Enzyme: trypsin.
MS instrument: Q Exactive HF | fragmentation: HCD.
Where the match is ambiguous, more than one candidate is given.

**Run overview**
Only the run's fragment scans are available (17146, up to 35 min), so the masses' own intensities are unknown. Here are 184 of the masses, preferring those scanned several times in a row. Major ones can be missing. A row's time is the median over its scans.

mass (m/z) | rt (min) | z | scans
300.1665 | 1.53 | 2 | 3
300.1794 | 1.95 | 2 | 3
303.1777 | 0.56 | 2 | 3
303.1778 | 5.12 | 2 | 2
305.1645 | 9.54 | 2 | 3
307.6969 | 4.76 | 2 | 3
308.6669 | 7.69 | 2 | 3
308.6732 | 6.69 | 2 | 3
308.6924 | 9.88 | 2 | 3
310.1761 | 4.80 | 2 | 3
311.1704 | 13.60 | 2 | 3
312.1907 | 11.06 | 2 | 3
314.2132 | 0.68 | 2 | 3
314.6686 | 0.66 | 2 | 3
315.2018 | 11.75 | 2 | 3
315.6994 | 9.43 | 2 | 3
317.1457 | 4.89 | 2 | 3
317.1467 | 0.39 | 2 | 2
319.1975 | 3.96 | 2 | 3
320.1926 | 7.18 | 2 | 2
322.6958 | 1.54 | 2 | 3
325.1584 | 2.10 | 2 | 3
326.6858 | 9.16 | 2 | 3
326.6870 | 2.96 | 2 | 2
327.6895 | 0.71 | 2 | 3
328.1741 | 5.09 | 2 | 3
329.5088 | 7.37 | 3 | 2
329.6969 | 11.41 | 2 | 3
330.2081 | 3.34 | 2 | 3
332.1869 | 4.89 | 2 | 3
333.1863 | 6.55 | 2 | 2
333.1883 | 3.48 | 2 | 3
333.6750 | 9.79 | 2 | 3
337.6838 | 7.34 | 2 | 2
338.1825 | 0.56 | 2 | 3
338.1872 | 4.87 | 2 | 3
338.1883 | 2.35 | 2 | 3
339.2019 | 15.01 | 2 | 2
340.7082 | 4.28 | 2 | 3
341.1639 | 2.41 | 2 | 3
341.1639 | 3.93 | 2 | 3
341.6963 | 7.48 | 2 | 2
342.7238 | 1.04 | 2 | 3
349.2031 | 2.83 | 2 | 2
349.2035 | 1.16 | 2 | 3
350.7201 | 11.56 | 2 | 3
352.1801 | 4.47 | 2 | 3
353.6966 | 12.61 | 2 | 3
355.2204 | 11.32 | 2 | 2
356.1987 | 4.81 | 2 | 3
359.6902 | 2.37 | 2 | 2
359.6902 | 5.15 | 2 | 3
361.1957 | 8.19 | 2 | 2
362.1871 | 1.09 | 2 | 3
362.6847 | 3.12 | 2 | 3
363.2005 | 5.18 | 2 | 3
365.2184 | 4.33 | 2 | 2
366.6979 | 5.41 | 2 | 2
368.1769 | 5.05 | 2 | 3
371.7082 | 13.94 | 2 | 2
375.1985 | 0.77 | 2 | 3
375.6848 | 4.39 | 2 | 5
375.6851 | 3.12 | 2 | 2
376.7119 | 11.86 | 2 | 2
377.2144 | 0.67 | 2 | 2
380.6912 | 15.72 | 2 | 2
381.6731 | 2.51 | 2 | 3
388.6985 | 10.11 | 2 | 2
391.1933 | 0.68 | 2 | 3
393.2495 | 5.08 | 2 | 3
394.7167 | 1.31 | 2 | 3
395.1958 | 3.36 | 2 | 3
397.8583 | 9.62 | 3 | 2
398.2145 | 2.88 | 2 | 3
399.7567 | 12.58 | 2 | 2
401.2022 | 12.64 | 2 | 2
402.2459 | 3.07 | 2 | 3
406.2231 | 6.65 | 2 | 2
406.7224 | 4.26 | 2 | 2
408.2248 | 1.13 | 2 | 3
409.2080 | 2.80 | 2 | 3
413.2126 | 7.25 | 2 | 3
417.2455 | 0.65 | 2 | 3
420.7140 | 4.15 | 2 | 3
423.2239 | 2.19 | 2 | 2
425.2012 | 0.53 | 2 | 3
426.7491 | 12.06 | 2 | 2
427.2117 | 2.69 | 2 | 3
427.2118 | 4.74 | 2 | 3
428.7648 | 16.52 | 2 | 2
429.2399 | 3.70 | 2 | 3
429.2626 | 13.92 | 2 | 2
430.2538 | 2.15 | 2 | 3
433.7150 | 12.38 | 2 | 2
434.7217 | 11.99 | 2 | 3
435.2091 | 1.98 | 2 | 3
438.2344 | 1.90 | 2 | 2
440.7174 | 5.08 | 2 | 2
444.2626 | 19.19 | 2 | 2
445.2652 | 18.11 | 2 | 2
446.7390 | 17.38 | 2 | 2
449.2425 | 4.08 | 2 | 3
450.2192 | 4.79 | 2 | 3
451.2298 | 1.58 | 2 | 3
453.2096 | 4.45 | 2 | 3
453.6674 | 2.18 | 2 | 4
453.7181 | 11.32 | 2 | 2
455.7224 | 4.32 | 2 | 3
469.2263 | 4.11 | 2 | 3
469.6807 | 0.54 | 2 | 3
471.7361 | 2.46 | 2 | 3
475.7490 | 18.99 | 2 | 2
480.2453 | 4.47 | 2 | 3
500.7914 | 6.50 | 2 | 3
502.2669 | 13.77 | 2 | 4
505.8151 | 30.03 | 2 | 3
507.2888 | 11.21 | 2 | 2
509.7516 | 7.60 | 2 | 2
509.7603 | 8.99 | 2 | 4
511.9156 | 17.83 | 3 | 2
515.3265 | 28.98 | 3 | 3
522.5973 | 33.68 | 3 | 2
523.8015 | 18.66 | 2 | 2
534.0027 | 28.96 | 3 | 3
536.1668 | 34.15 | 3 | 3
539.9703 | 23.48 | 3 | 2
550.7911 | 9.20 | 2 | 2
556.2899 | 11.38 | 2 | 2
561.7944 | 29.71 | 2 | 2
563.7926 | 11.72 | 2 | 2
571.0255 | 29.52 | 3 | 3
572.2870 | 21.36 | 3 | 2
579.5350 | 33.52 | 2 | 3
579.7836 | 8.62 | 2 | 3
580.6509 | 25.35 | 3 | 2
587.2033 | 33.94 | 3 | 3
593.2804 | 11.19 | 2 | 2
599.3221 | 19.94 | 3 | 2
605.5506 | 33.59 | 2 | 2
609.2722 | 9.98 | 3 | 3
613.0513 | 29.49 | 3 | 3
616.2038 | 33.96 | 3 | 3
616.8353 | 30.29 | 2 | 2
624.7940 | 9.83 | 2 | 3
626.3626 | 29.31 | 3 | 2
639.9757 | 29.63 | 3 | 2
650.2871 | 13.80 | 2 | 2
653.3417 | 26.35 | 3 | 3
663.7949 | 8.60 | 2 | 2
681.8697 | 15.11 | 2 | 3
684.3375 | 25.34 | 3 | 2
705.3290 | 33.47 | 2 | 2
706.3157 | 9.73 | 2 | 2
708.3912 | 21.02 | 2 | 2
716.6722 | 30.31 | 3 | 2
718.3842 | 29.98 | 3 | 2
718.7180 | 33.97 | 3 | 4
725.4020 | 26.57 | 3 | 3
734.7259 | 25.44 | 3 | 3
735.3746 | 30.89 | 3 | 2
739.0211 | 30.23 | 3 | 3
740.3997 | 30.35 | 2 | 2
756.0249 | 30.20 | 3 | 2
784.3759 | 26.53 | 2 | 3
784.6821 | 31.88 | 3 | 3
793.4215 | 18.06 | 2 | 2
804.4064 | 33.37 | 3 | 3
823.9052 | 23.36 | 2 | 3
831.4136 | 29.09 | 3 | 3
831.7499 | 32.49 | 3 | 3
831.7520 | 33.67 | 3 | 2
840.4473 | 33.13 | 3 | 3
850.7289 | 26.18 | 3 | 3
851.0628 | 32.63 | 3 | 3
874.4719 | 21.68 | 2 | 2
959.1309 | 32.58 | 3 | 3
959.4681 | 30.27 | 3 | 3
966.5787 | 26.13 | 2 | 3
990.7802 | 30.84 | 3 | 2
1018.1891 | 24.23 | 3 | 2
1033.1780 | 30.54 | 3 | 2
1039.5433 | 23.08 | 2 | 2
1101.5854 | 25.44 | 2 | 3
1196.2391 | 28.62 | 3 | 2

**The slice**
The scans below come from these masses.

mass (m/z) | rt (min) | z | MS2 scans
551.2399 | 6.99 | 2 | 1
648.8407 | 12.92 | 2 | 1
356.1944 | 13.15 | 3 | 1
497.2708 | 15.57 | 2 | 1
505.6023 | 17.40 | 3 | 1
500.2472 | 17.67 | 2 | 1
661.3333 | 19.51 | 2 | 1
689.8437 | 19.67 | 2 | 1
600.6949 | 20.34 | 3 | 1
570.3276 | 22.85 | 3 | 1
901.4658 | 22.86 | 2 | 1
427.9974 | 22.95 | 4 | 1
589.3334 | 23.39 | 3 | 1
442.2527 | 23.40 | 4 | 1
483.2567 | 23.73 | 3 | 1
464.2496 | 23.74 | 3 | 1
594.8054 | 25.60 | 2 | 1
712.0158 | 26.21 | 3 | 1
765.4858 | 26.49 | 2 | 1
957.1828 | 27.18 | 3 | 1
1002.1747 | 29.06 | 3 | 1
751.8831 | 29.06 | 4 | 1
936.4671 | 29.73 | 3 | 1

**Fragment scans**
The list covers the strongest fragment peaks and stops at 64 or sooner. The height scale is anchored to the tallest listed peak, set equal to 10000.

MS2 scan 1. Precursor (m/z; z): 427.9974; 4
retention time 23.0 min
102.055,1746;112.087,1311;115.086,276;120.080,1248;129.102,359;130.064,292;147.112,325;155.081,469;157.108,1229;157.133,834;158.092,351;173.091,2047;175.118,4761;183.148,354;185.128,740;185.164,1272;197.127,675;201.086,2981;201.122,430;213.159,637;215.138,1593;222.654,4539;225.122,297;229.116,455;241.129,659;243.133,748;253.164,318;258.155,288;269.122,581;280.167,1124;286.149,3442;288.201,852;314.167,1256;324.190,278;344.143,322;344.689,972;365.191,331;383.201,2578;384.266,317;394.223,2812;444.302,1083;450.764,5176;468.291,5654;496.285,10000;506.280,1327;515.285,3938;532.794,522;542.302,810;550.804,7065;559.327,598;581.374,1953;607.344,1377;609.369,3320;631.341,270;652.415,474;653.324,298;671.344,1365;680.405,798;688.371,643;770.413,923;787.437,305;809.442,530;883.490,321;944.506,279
Peptide call: REPLLAELVEDIRR
Match probability: 99%
Matched peaks: Imm-E at 102.055, Imm-R-NH3 at 112.087, y1-H2O at 157.108, int. LA-CO at 157.133, y1-NH3 at 158.092, int. AE-CO at 173.091, y1 at 175.118, int. LA at 185.128, int. LV-CO at 185.164, int. AE at 201.086, int. VE-CO at 201.122, int. LV at 213.159, int. EL-CO at 215.138, y3^2 at 222.654, int. EL-H2O at 225.122, int. VE at 229.116, int. EL at 243.133, a2 at 258.155, b2-NH3 at 269.122, y4^2 at 280.167, b2 at 286.149, int. LAE at 314.167, int. VED at 344.143, y5^2 at 344.689, b3-H2O at 365.191, b3 at 383.201, y6^2 at 394.223, y3 at 444.302, y7^2 at 450.764, a4 at 468.291, b4 at 496.285, y8-H2O^2 at 506.280, y8^2 at 515.285, y4-NH3 at 542.302, y9^2 at 550.804, y4 at 559.327, a5 at 581.374, y10^2 at 607.344, b5 at 609.369, a6 at 652.415, y5-NH3 at 671.344, b6 at 680.405, y5 at 688.371, y6-NH3 at 770.413, y6 at 787.437, b7 at 809.442, y7-NH3 at 883.490

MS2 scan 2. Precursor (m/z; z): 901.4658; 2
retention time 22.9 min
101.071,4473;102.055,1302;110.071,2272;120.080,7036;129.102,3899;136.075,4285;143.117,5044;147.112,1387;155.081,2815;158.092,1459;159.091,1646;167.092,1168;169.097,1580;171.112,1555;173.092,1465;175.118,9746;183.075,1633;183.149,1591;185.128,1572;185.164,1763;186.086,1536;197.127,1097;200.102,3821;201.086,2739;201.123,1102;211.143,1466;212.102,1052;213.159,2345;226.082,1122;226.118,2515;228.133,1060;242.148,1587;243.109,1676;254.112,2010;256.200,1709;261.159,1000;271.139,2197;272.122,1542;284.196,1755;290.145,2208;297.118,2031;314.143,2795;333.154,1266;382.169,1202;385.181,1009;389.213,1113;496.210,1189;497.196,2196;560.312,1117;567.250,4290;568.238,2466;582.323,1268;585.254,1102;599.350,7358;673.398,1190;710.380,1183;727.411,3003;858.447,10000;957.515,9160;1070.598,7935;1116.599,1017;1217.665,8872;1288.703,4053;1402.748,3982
Peptide call: EAAQNAFLVMQPLVDR
Match probability: 99%
Matched peaks: Imm-Q at 101.071, a1 at 102.055, Imm-F at 120.080, y1-NH3 at 158.092, a2 at 173.092, y1 at 175.118, b2-H2O at 183.075, int. PL-CO at 183.149, int. LV-CO at 185.164, int. NA at 186.086, int. AQ at 200.102, b2 at 201.086, int. PL at 211.143, int. LV at 213.159, int. QP at 226.118, int. QN at 243.109, b3-H2O at 254.112, int. FL at 261.159, int. AAQ at 271.139, b3 at 272.122, y2 at 290.145, int. AQN at 314.143, int. NAF at 333.154, b4-H2O at 382.169, int. AAQN at 385.181, y3 at 389.213, b5-H2O at 496.210, b5-NH3 at 497.196, b6-H2O at 567.250, b6-NH3 at 568.238, y5-NH3 at 582.323, y5 at 599.350, y6-NH3 at 710.380, y6 at 727.411, y7 at 858.447, y8 at 957.515, y9 at 1070.598, y10 at 1217.665, y11 at 1288.703, y12 at 1402.748

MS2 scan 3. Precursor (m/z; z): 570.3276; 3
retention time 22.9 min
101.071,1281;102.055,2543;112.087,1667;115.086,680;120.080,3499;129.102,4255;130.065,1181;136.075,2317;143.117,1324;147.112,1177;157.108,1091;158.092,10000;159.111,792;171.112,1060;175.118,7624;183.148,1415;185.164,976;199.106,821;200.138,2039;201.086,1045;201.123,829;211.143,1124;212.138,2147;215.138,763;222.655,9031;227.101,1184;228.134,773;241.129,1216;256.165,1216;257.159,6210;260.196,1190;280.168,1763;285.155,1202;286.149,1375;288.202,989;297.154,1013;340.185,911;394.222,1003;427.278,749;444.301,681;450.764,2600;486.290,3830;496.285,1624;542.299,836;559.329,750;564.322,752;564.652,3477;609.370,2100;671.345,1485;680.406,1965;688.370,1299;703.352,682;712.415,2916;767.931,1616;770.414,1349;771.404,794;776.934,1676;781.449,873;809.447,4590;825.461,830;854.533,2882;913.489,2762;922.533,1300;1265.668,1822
The same neutral mass as scan 1, in a different charge state and at about the same time. Shared peaks include scan 1's y1, y3, y3^2, y4, y4^2, y5, y6^2 and y7^2.
Peptide call: REPLLAELVEDIRR
Match probability: 99%
Matched peaks: Imm-E at 102.055, Imm-R-NH3 at 112.087, y1-H2O at 157.108, y1-NH3 at 158.092, y1 at 175.118, int. PL-CO at 183.148, int. EP-CO at 199.106, int. AE at 201.086, int. PL at 211.143, y3^2 at 222.655, int. EP at 227.101, y4^2 at 280.168, b2 at 286.149, int. EPL at 340.185, y6^2 at 394.222, y3-NH3 at 427.278, y3 at 444.301, y7^2 at 450.764, b4 at 496.285, y4-NH3 at 542.299, y4 at 559.329, p-H2O^3 at 564.322, p-NH3^3 at 564.652, b5 at 609.370, y5-NH3 at 671.345, b6 at 680.406, y5 at 688.370, y12^2 at 712.415, b13^2 at 767.931, y6-NH3 at 770.414, y13^2 at 776.934, a7 at 781.449, b7 at 809.447, b8 at 922.533, b11 at 1265.668

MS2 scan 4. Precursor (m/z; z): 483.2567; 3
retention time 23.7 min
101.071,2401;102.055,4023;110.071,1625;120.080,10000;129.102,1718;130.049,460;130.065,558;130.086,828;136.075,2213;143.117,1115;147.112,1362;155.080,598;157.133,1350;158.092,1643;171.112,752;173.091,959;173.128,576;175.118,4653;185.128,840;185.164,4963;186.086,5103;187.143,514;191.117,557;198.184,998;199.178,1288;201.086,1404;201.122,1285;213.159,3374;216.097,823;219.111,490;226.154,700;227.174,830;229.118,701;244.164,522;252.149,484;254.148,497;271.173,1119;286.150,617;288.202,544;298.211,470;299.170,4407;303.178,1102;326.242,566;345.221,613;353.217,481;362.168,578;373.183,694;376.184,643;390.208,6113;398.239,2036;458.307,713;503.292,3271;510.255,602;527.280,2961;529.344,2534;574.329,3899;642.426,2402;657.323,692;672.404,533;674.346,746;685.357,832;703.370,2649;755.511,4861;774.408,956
Peptide call: [Carbamidomethyl]-AGIVEFAEALSQR
Match probability: 75%
Matched peaks: a1 at 101.071, Imm-E at 102.055, Imm-F at 120.080, int. GI-CO at 143.117, int. AL-CO at 157.133, a2 at 158.092, int. GI at 171.112, int. AE-CO at 173.091, int. LS-CO at 173.128, y1 at 175.118, int. AL at 185.128, int. IV-CO at 185.164, b2 at 186.086, int. FA-CO at 191.117, int. AE at 201.086, int. LS at 201.122, int. IV at 213.159, int. SQ at 216.097, int. FA at 219.111, int. VE at 229.118, y4^2 at 252.149, a3 at 271.173, y2-NH3 at 286.150, b3 at 299.170, y2 at 303.178, y3-NH3 at 373.183, int. VEF at 376.184, y3 at 390.208, b4 at 398.239, y4 at 503.292, b5 at 527.280, y5 at 574.329, b6 at 674.346, y6-H2O at 685.357, y6 at 703.370, y7 at 774.408

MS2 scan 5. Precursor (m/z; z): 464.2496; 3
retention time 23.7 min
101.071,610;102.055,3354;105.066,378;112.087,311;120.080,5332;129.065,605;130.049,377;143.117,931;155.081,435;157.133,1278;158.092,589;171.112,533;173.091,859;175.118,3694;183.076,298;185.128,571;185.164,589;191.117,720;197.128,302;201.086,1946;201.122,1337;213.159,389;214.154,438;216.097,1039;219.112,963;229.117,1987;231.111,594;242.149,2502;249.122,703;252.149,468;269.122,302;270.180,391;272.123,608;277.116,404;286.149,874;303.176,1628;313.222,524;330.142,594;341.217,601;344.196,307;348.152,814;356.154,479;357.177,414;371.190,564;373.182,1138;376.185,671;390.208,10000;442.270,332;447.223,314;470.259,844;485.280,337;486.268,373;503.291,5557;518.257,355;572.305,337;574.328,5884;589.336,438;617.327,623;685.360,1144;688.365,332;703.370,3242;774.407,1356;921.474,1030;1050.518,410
Peptide call: AGIVEFAEALSQR
Match probability: 99%
Matched peaks: a2 at 101.071, Imm-E at 102.055, Imm-R-NH3 at 112.087, Imm-F at 120.080, b2 at 129.065, int. GI-CO at 143.117, int. AL-CO at 157.133, y1-NH3 at 158.092, int. GI at 171.112, int. AE-CO at 173.091, y1 at 175.118, int. AE-H2O at 183.076, int. AL at 185.128, int. IV-CO at 185.164, int. FA-CO at 191.117, int. AE at 201.086, int. LS at 201.122, int. IV at 213.159, a3 at 214.154, int. SQ at 216.097, int. FA at 219.112, int. VE at 229.117, b3 at 242.149, int. EF-CO at 249.122, y4^2 at 252.149, int. GIV at 270.180, int. AEA at 272.123, int. EF at 277.116, y2-NH3 at 286.149, y2 at 303.176, a4 at 313.222, int. EFA-H2O at 330.142, b4 at 341.217, int. EFA at 348.152, y3-NH3 at 373.182, int. VEF at 376.185, y3 at 390.208, int. VEFA at 447.223, b5 at 470.259, y4-H2O at 485.280, y4-NH3 at 486.268, y4 at 503.291, y5 at 574.328, a6 at 589.336, b6 at 617.327, y6-H2O at 685.360, b7 at 688.365, y6 at 703.370, y7 at 774.407, y8 at 921.474, y9 at 1050.518

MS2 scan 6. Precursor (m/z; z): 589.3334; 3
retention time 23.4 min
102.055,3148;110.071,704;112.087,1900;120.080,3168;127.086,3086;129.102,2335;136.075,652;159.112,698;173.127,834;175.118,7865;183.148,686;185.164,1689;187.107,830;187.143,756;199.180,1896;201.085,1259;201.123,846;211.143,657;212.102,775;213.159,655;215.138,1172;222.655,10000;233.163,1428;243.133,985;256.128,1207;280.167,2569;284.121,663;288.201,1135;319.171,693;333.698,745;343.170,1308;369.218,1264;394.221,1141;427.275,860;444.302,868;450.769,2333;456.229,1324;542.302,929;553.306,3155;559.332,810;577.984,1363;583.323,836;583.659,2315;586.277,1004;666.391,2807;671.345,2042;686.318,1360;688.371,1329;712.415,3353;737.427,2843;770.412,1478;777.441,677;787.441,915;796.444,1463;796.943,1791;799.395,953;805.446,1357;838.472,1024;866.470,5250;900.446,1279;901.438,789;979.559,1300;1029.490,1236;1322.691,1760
Against scan 3, the neutral mass is about 57.02 Da heavier. Shared peaks include scan 3's y3, y3^2, y4, y4^2, y5, y6^2, y7^2 and y12^2. Moved by the same mass: that scan's b2 to 343.170, b4 to 553.306, b5 to 666.391, b6 to 737.427, b7 to 866.470.
Peptide call: RE[Carbamidomethyl]PLLAELVEDIRR
Match probability: 55%
Alternative assignments: [Carbamidomethyl]-REPLLAELVEDIRR (confidence 20%)
Matched peaks for the first candidate: Imm-E at 102.055, Imm-R-NH3 at 112.087, y1 at 175.118, int. PL-CO at 183.148, int. LV-CO at 185.164, int. AE at 201.085, int. PL at 211.143, b3-NH3^2 at 212.102, int. LV at 213.159, int. EL-CO at 215.138, y3^2 at 222.655, int. EL at 243.133, int. E[Carbamidomethyl]P-CO at 256.128, y4^2 at 280.167, int. E[Carbamidomethyl]P at 284.121, b5^2 at 333.698, b2 at 343.170, b6^2 at 369.218, y6^2 at 394.221, y3-NH3 at 427.275, y3 at 444.302, y7^2 at 450.769, y4-NH3 at 542.302, b4 at 553.306, y4 at 559.332, p-NH3^3 at 583.659, b5 at 666.391, y5-NH3 at 671.345, y5 at 688.371, y12^2 at 712.415, b6 at 737.427, y6-NH3 at 770.412, y6 at 787.441, b13^2 at 796.444, b13^2 M+1 at 796.943, y13^2 at 805.446, a7 at 838.472, b7 at 866.470, b8 at 979.559, b11 at 1322.691

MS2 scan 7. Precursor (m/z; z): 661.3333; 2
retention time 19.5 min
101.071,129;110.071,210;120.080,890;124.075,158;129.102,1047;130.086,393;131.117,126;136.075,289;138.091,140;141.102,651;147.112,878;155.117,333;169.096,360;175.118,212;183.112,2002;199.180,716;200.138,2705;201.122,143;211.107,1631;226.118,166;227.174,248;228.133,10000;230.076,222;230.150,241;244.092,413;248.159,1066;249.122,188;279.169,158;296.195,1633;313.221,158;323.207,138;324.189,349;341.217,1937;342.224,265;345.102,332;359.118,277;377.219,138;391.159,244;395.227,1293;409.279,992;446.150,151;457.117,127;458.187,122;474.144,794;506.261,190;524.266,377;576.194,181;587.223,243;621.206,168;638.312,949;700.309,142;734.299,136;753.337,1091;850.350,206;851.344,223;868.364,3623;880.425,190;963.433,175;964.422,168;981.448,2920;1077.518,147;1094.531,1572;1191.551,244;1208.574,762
Peptide call: INLLDDNEFTK
Match probability: 99%
Matched peaks: Imm-F at 120.080, y1-H2O at 129.102, y1-NH3 at 130.086, y1 at 147.112, int. LL-CO at 199.180, a2 at 200.138, b2-NH3 at 211.107, int. LL at 227.174, b2 at 228.133, int. DN at 230.076, y2-H2O at 230.150, int. NE at 244.092, y2 at 248.159, int. FT at 249.122, a3 at 313.221, b3-H2O at 323.207, b3-NH3 at 324.189, b3 at 341.217, int. DDN at 345.102, int. DNE at 359.118, y3-H2O at 377.219, int. NEF at 391.159, y3 at 395.227, int. LDDN at 458.187, int. DDNE at 474.144, y4-H2O at 506.261, y4 at 524.266, y5 at 638.312, y6 at 753.337, y7-H2O at 850.350, y7-NH3 at 851.344, y7 at 868.364, y8-H2O at 963.433, y8-NH3 at 964.422, y8 at 981.448, y9 at 1094.531, y10-NH3 at 1191.551, y10 at 1208.574

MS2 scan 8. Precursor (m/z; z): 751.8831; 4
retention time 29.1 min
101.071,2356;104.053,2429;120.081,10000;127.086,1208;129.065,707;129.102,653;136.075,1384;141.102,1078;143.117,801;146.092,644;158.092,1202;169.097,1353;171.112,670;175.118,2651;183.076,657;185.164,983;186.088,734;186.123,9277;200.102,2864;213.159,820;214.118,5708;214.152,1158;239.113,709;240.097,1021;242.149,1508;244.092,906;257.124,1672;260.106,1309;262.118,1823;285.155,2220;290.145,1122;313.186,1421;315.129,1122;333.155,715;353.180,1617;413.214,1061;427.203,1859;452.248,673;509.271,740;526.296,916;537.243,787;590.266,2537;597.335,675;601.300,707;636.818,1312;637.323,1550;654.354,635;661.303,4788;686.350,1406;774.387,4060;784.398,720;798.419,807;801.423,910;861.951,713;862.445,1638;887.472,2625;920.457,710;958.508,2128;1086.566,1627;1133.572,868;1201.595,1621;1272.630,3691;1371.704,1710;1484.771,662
Peptide call: NVAQLAGFFNAMQQLVADQALLAYHDR
Match probability: 99%
Matched peaks: Imm-Q at 101.071, Imm-M at 104.053, Imm-F at 120.081, int. AG at 129.065, Imm-Y at 136.075, int. VA-CO at 143.117, y1-NH3 at 158.092, int. VA at 171.112, y1 at 175.118, int. LV-CO at 185.164, int. NA at 186.088, a2 at 186.123, int. AQ at 200.102, int. LV at 213.159, b2 at 214.118, int. QL at 242.149, int. DQ at 244.092, int. QQ at 257.124, int. MQ at 260.106, int. FN at 262.118, b3 at 285.155, y2 at 290.145, int. AQL at 313.186, int. ADQ at 315.129, int. FNA at 333.155, b4 at 413.214, y3 at 427.203, b5-NH3 at 509.271, b5 at 526.296, y4 at 590.266, b6 at 597.335, y10^2 at 601.300, y11^2 at 636.818, b7-NH3 at 637.323, b7 at 654.354, y5 at 661.303, y12^2 at 686.350, y6 at 774.387, b8 at 801.423, y15-H2O^2 at 861.951, y15-NH3^2 at 862.445, y7 at 887.472, y8 at 958.508, y9 at 1086.566, b11 at 1133.572, y10 at 1201.595, y11 at 1272.630, y12 at 1371.704, y13 at 1484.771

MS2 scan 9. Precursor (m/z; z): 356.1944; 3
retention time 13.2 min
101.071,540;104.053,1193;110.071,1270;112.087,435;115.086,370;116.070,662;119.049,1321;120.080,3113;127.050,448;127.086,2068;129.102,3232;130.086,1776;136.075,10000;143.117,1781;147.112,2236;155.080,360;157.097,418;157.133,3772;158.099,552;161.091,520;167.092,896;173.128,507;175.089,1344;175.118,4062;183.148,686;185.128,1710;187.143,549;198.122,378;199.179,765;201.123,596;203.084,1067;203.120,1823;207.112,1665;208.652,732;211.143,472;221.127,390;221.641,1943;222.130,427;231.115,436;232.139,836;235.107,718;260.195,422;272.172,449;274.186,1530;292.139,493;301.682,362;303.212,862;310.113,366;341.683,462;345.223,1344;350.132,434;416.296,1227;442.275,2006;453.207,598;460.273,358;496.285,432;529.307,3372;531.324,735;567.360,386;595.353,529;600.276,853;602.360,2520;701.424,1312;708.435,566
Peptide call: YAMVADIKR
Match probability: 99%
Matched peaks: Imm-M at 104.053, Imm-R-NH3 at 112.087, Imm-Y at 136.075, y1 at 175.118, a2 at 207.112, y3^2 at 208.652, b2 at 235.107, y5^2 at 301.682, y2 at 303.212, y3 at 416.296, y4 at 531.324, y5 at 602.360, y6 at 701.424

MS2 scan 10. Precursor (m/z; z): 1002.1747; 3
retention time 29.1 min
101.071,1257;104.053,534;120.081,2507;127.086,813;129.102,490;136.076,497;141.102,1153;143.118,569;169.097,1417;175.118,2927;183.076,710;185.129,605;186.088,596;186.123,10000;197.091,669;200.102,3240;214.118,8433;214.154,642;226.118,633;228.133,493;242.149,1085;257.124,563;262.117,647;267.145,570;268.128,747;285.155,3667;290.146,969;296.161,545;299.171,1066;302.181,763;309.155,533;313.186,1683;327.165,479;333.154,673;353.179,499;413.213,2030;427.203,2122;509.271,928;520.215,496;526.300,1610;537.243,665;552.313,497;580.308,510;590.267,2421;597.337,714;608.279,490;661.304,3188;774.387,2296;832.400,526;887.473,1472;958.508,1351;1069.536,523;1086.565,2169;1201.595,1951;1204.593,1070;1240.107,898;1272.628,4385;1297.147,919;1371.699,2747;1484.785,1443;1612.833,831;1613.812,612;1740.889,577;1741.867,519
The same neutral mass as scan 8, at another charge and at about the same time. Recurring here: that scan's y6, y7, y8, y9, y10, y11, y12 and y13.
Peptide call: NVAQLAGFFNAMQQLVADQALLAYHDR
Match probability: 99%
Matched peaks: Imm-Q at 101.071, Imm-M at 104.053, Imm-F at 120.081, Imm-Y at 136.076, y1 at 175.118, int. LA at 185.129, int. NA at 186.088, a2 at 186.123, b2-NH3 at 197.091, int. AQ at 200.102, b2 at 214.118, int. QL-CO at 214.154, int. QL at 242.149, int. QQ at 257.124, int. FN at 262.117, b3-H2O at 267.145, b3-NH3 at 268.128, b3 at 285.155, y2 at 290.146, int. VAQ at 299.171, int. AQL at 313.186, int. FNA at 333.154, b4 at 413.213, y3 at 427.203, b5-NH3 at 509.271, b5 at 526.300, b6-NH3 at 580.308, y4 at 590.267, b6 at 597.337, y5 at 661.304, y6 at 774.387, y7 at 887.473, y8 at 958.508, y9-NH3 at 1069.536, y9 at 1086.565, y10 at 1201.595, y21^2 at 1204.593, y22^2 at 1240.107, y11 at 1272.628, y12 at 1371.699, y13 at 1484.785, y14 at 1612.833, y15 at 1740.889

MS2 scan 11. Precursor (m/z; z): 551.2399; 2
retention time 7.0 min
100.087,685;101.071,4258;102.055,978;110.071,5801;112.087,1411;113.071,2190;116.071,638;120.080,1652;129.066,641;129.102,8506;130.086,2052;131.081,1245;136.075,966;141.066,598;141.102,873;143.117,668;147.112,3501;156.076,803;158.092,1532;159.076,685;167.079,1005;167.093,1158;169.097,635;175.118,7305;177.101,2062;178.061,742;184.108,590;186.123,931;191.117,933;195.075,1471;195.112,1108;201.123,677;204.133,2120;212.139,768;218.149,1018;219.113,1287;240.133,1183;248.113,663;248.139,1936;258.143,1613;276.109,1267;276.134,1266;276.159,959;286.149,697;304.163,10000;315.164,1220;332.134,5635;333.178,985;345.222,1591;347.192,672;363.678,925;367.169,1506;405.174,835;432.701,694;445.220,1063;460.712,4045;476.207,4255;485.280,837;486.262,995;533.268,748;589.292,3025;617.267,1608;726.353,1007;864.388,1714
Peptide call: unassigned

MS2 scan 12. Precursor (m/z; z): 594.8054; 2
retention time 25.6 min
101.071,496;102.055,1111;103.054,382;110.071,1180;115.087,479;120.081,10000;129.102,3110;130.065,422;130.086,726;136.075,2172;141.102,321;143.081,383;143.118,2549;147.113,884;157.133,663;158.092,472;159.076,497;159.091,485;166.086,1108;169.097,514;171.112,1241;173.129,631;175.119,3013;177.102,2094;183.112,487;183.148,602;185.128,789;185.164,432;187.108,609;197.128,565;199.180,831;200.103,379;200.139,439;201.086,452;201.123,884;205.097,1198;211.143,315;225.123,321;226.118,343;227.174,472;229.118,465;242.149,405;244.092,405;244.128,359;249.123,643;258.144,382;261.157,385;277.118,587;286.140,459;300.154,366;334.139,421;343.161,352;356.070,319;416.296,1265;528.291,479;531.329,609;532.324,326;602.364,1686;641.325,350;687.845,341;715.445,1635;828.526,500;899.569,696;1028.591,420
Peptide call: unidentified

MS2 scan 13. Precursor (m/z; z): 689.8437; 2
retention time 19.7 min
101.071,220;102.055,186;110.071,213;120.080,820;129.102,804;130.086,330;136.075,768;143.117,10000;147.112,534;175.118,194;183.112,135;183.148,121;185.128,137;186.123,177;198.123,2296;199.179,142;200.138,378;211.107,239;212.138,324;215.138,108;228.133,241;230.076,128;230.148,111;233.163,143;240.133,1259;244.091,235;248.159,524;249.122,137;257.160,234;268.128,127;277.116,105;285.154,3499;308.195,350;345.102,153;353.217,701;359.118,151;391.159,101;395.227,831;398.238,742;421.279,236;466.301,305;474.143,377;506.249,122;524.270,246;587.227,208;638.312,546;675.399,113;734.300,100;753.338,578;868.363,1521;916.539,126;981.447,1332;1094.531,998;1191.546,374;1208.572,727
Against scan 7, this peptide measures about 57.02 Da heavier. Recurring here: that scan's y3, y4, y5, y6, y7, y8, y9 and y10. Shifted by that mass: scan 7's b2 to 285.154, b3 to 398.238.
Peptide call: [Carbamidomethyl]-INLLDDNEFTK
Match probability: 80%
Matched peaks: Imm-E at 102.055, Imm-F at 120.080, y1-H2O at 129.102, y1-NH3 at 130.086, a1 at 143.117, y1 at 147.112, int. NL-CO at 200.138, int. NL at 228.133, int. DN at 230.076, y2-H2O at 230.148, int. NE at 244.091, y2 at 248.159, int. FT at 249.122, a2 at 257.160, b2-NH3 at 268.128, int. EF at 277.116, b2 at 285.154, int. DDN at 345.102, int. DNE at 359.118, int. NEF at 391.159, y3 at 395.227, b3 at 398.238, int. DDNE at 474.143, y4 at 524.270, y5 at 638.312, y6 at 753.338, y7 at 868.363, y8 at 981.447, y9 at 1094.531, y10-NH3 at 1191.546, y10 at 1208.572

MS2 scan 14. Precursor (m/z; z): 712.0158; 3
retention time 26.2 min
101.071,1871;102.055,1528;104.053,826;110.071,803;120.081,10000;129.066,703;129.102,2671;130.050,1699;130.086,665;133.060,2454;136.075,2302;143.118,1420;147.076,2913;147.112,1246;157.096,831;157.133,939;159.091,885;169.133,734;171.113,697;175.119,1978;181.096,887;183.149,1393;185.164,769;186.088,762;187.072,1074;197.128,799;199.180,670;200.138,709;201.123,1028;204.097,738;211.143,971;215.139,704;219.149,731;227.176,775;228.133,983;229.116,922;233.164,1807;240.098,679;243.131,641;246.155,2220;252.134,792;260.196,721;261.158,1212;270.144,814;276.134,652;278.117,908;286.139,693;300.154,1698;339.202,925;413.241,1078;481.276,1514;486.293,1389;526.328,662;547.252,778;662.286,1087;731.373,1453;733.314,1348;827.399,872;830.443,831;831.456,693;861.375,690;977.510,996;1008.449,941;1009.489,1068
Peptide call: [Carbamidomethyl]-FSDHVALLSVFQAWDDAR
Match probability: 25%
Alternative assignments: FSDH[Carbamidomethyl]VALLSVFQAWDDAR (confidence 15%)
Matched peaks for the first candidate: Imm-Q at 101.071, Imm-H at 110.071, Imm-F at 120.081, Imm-W at 159.091, y1 at 175.119, y3^2 at 181.096, y2 at 246.155, y5 at 662.286, y6 at 733.314, b7 at 827.399, y7 at 861.375, y8 at 1008.449

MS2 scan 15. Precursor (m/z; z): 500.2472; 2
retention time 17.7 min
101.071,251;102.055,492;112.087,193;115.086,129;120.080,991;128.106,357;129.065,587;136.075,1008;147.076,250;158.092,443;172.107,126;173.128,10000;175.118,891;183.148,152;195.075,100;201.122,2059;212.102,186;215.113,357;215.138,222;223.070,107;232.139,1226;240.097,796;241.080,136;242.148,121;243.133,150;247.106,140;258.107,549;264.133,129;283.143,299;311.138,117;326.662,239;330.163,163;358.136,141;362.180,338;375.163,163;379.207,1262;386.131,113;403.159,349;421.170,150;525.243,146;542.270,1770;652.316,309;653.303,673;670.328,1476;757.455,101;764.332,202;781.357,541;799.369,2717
Peptide call: SLEQYFGR
Match probability: 99%
Matched peaks: Imm-Q at 101.071, Imm-E at 102.055, Imm-R-NH3 at 112.087, Imm-F at 120.080, Imm-Y at 136.075, y1-NH3 at 158.092, a2 at 173.128, y1 at 175.118, b2 at 201.122, y2-NH3 at 215.113, int. LE-CO at 215.138, y2 at 232.139, int. EQ-H2O at 240.097, int. LE at 243.133, int. EQ at 258.107, int. YF-CO at 283.143, int. YF at 311.138, b3 at 330.163, y3-NH3 at 362.180, y3 at 379.207, int. EQY-H2O at 403.159, int. EQY at 421.170, y4-NH3 at 525.243, y4 at 542.270, y5-NH3 at 653.303, y5 at 670.328, y6-H2O at 781.357, y6 at 799.369

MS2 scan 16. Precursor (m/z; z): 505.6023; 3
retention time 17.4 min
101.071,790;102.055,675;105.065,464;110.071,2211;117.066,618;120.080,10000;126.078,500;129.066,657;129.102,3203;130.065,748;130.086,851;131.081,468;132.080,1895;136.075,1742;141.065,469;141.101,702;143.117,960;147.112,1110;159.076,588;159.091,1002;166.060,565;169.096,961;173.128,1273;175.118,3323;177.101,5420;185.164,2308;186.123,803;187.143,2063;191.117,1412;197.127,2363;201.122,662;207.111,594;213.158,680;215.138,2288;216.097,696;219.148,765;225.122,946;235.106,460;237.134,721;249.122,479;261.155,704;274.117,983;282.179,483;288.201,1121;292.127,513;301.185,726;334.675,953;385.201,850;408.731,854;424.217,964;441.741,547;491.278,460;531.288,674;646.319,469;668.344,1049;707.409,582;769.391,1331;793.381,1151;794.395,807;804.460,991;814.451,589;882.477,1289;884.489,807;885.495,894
Peptide call: ELGSFVLTHENIR
Match probability: 99%
Matched peaks: a1 at 102.055, Imm-H at 110.071, Imm-F at 120.080, y1 at 175.118, a2 at 215.138, b2-H2O at 225.122, int. GSF-H2O at 274.117, y2 at 288.201, int. GSF at 292.127, y5^2 at 334.675, y6^2 at 385.201, y7^2 at 441.741, y8^2 at 491.278, y4 at 531.288, y5 at 668.344, y6 at 769.391, y7 at 882.477

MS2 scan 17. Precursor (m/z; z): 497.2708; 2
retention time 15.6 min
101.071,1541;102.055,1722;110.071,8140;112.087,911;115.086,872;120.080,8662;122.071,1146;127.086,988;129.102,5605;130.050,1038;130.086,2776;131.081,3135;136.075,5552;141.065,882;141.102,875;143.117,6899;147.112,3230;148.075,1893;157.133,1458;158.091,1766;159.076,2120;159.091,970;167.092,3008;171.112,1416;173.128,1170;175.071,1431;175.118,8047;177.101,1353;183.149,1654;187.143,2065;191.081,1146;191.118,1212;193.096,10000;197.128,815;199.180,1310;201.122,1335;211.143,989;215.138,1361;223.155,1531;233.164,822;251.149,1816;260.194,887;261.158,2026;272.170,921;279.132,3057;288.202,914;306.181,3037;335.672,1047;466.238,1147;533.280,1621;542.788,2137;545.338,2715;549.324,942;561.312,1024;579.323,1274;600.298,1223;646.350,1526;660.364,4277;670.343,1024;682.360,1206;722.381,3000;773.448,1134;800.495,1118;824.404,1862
Peptide call: SAIGGFGGSLK
Match probability: 98%
Matched peaks: Imm-F at 120.080, y1-H2O at 129.102, y1-NH3 at 130.086, a2 at 131.081, b2-H2O at 141.065, y1 at 147.112, b2 at 159.076, y2 at 260.194, y8 at 722.381

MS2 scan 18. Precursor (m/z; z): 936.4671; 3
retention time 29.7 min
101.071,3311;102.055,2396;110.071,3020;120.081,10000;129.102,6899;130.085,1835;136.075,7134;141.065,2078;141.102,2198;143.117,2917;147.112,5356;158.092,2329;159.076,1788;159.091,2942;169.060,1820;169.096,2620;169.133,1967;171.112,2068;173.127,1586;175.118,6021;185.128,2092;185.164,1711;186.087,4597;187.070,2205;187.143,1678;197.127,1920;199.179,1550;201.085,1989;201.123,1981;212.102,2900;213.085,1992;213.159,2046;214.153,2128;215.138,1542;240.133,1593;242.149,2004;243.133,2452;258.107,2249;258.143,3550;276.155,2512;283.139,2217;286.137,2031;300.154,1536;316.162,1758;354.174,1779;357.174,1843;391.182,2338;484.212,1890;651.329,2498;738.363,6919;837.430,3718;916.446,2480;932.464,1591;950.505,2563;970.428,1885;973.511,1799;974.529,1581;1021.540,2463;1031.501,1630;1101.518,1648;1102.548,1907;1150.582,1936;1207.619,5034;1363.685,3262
Peptide call: ANPAFDAETAITELGVGEALVSFLDEK
Match probability: 99%
Matched peaks: Imm-E at 102.055, Imm-F at 120.081, y1-H2O at 129.102, y1-NH3 at 130.085, int. PA-CO at 141.102, int. LG-CO at 143.117, y1 at 147.112, a2 at 158.092, int. DA-CO at 159.076, b2-NH3 at 169.060, int. PA at 169.096, int. LG at 171.112, int. AI at 185.128, int. LV-CO at 185.164, b2 at 186.087, int. DA at 187.070, int. IT-CO at 187.143, int. IT-H2O at 197.127, int. AE at 201.085, int. NP at 212.102, int. LV at 213.159, int. IT at 215.138, int. EL at 243.133, int. GEA at 258.107, y2-H2O at 258.143, y2 at 276.155, b3 at 283.139, int. VGE at 286.137, int. ELG at 300.154, int. PAF at 316.162, b4 at 354.174, int. VGEA at 357.174, y3 at 391.182, b5-NH3 at 484.212, y5 at 651.329, y6 at 738.363, y7 at 837.430, y8 at 950.505, b10-H2O at 970.428, y9 at 1021.540, b11 at 1101.518, y10 at 1150.582, y11 at 1207.619, y13 at 1363.685

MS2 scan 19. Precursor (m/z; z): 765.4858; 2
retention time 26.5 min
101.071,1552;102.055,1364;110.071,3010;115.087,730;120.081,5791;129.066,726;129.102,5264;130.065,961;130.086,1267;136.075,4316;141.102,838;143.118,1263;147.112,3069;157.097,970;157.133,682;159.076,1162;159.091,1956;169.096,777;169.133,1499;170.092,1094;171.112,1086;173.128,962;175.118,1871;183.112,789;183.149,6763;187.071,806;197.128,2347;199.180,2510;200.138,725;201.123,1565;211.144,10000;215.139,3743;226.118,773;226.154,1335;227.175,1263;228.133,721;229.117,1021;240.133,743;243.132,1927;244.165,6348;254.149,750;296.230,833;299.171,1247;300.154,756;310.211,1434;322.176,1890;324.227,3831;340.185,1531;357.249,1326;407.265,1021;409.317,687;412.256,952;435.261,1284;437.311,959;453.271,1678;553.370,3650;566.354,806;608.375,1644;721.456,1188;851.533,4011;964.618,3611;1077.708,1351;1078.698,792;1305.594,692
Peptide call: ELPLILGQLPVLPK
Match probability: 99%
Matched peaks: Imm-Q at 101.071, a1 at 102.055, y1-H2O at 129.102, y1-NH3 at 130.086, y1 at 147.112, a2 at 215.139, y2-H2O at 226.154, b2 at 243.132, y2 at 244.165, int. LGQ at 299.171, int. LPV at 310.211, b3-H2O at 322.176, int. LPL at 324.227, b3 at 340.185, y3 at 357.249, int. PVLP at 407.265, int. ILGQ at 412.256, b4-H2O at 435.261, int. LPLI at 437.311, b4 at 453.271, y5 at 553.370, b5 at 566.354, y8 at 851.533, y9 at 964.618, y10 at 1077.708

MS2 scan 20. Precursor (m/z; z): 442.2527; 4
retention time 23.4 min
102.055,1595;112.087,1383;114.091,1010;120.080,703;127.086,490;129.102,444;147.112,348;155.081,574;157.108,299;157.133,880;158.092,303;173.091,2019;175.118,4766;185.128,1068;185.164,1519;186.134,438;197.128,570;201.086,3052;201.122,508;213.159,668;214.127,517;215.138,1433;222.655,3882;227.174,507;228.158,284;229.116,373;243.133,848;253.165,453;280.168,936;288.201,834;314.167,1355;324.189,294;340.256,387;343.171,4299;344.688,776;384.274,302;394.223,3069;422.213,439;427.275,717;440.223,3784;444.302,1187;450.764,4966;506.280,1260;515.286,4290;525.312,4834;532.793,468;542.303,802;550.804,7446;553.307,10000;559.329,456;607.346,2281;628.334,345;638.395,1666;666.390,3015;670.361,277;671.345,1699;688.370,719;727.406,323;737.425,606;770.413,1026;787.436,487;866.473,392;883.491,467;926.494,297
Relative to scan 3, the neutral mass is about 57.02 Da heavier. Shared peaks include scan 3's y1, y3, y3^2, y4, y4^2, y5, y6^2 and y7^2. Moved by the same mass: scan 3's b2 to 343.171, b4 to 553.307, b5 to 666.390, b6 to 737.425, b7 to 866.473.
Peptide call: [Carbamidomethyl]-REPLLAELVEDIRR
Match probability: 85%
Matched peaks: Imm-E at 102.055, Imm-R-NH3 at 112.087, y1-H2O at 157.108, int. LA-CO at 157.133, y1-NH3 at 158.092, int. AE-CO at 173.091, y1 at 175.118, int. LA at 185.128, int. LV-CO at 185.164, a1 at 186.134, int. AE at 201.086, int. VE-CO at 201.122, int. LV at 213.159, b1 at 214.127, int. EL-CO at 215.138, y3^2 at 222.655, int. LL at 227.174, int. VE at 229.116, int. EL at 243.133, y4^2 at 280.168, int. LAE at 314.167, b2 at 343.171, y5^2 at 344.688, y6^2 at 394.223, b3-H2O at 422.213, y3-NH3 at 427.275, b3 at 440.223, y3 at 444.302, y7^2 at 450.764, y8-H2O^2 at 506.280, y8^2 at 515.286, a4 at 525.312, y4-NH3 at 542.303, y9^2 at 550.804, b4 at 553.307, y4 at 559.329, y10^2 at 607.346, a5 at 638.395, b5 at 666.390, y5-H2O at 670.361, y5-NH3 at 671.345, y5 at 688.370, b6 at 737.425, y6-NH3 at 770.413, y6 at 787.436, b7 at 866.473, y7-NH3 at 883.491

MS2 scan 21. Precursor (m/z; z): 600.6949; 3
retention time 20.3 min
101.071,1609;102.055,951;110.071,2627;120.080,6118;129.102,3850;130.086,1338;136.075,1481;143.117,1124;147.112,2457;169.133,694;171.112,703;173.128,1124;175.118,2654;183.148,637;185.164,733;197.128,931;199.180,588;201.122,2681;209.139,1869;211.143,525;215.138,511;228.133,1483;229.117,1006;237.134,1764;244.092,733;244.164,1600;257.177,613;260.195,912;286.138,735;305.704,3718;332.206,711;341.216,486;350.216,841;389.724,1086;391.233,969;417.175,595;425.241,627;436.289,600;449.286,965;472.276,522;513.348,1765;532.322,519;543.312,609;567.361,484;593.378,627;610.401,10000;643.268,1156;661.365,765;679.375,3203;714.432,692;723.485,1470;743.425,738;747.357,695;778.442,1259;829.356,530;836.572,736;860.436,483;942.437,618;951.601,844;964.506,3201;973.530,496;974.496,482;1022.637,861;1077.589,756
Peptide call: HVIVTEVADLLPPLKR
Match probability: 99%
Matched peaks: Imm-E at 102.055, Imm-H at 110.071, int. VA-CO at 143.117, int. VA at 171.112, int. VT-CO at 173.128, y1 at 175.118, int. LP-CO at 183.148, int. VT at 201.122, a2 at 209.139, int. LP at 211.143, int. EV at 229.117, b2 at 237.134, y4^2 at 257.177, int. VAD at 286.138, y5^2 at 305.704, b3-H2O at 332.206, b3 at 350.216, b7^2 at 389.724, b8^2 at 425.241, int. PPLK at 436.289, b4 at 449.286, y4 at 513.348, b5-H2O at 532.322, y5-NH3 at 593.378, y5 at 610.401, b6-H2O at 661.365, b6 at 679.375, y6 at 723.485, b7 at 778.442, y7 at 836.572, y8 at 951.601, b9 at 964.506, y9 at 1022.637, b10 at 1077.589

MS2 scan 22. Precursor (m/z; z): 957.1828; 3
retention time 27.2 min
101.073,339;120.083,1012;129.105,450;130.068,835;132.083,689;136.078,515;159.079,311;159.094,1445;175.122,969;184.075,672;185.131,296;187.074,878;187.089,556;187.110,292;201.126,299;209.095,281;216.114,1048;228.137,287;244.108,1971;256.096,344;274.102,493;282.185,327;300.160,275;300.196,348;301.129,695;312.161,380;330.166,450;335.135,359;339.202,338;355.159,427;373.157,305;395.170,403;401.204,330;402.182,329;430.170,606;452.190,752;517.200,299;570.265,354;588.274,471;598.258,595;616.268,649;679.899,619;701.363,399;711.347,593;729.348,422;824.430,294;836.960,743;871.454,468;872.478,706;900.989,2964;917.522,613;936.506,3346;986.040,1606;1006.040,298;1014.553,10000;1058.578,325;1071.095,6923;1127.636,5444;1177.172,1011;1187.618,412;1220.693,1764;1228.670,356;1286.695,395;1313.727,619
Peptide call: GWGESVIIGVAGAGQEIATRPFQLVTGR
Match probability: 99%
Matched peaks: Imm-F at 120.083, Imm-W at 159.094, y1 at 175.122, a2 at 216.114, b2 at 244.108, int. GES at 274.102, b3 at 301.129, b4 at 430.170, b5 at 517.200, a6 at 588.274, b6-H2O at 598.258, b6 at 616.268, y12^2 at 679.899, b7-H2O at 711.347, b8-H2O at 824.430, y15^2 at 836.960, y16^2 at 872.478, y17^2 at 900.989, y8 at 917.522, y18^2 at 936.506, y19^2 at 986.040, y20-NH3^2 at 1006.040, y20^2 at 1014.553, y21^2 at 1071.095, y22^2 at 1127.636, y23^2 at 1177.172, y24^2 at 1220.693, y11-NH3 at 1228.670, y26^2 at 1313.727

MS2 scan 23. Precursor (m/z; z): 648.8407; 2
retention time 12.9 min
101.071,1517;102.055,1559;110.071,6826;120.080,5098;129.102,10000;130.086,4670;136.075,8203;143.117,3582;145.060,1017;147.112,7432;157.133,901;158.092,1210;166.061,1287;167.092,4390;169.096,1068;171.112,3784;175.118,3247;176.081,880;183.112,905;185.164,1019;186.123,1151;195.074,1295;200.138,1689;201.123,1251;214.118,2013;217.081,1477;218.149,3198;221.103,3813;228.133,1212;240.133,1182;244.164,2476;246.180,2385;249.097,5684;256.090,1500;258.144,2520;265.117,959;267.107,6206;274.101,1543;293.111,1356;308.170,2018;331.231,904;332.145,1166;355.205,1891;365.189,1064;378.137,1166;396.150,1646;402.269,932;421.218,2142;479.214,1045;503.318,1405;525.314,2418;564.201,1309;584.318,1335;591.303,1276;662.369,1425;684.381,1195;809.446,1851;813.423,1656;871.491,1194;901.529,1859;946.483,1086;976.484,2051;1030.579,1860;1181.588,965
Peptide call: EHEGEIVTGVVK
Match probability: 99%
Matched peaks: a1 at 102.055, Imm-H at 110.071, y1-H2O at 129.102, y1-NH3 at 130.086, y1 at 147.112, int. VTG-H2O at 240.133, y2 at 246.180, b2-H2O at 249.097, int. VTG at 258.144, b2 at 267.107, b3-H2O at 378.137, b3 at 396.150, y4 at 402.269, y5 at 503.318, b5-H2O at 564.201, y11^2 at 584.318, y9 at 901.529, y10 at 1030.579

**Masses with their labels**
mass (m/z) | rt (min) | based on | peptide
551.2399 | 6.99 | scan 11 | unknown
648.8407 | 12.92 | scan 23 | EHEGEIVTGVVK
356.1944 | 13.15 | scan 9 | YAMVADIKR
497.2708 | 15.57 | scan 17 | SAIGGFGGSLK
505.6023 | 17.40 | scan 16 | ELGSFVLTHENIR
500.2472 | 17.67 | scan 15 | SLEQYFGR
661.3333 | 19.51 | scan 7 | INLLDDNEFTK
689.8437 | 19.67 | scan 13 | [Carbamidomethyl]-INLLDDNEFTK (uncertain)
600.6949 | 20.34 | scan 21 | HVIVTEVADLLPPLKR
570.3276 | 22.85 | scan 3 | REPLLAELVEDIRR
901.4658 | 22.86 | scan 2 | EAAQNAFLVMQPLVDR
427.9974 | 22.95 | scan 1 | REPLLAELVEDIRR
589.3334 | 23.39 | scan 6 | RE[Carbamidomethyl]PLLAELVEDIRR (uncertain)
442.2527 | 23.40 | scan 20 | [Carbamidomethyl]-REPLLAELVEDIRR
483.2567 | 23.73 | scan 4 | [Carbamidomethyl]-AGIVEFAEALSQR (uncertain)
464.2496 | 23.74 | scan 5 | AGIVEFAEALSQR
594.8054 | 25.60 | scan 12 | unknown
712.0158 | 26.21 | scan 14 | [Carbamidomethyl]-FSDHVALLSVFQAWDDAR (only a guess)
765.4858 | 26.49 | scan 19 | ELPLILGQLPVLPK
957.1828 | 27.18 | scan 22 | GWGESVIIGVAGAGQEIATRPFQLVTGR
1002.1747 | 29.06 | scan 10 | NVAQLAGFFNAMQQLVADQALLAYHDR
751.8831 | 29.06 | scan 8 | NVAQLAGFFNAMQQLVADQALLAYHDR
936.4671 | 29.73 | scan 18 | ANPAFDAETAITELGVGEALVSFLDEK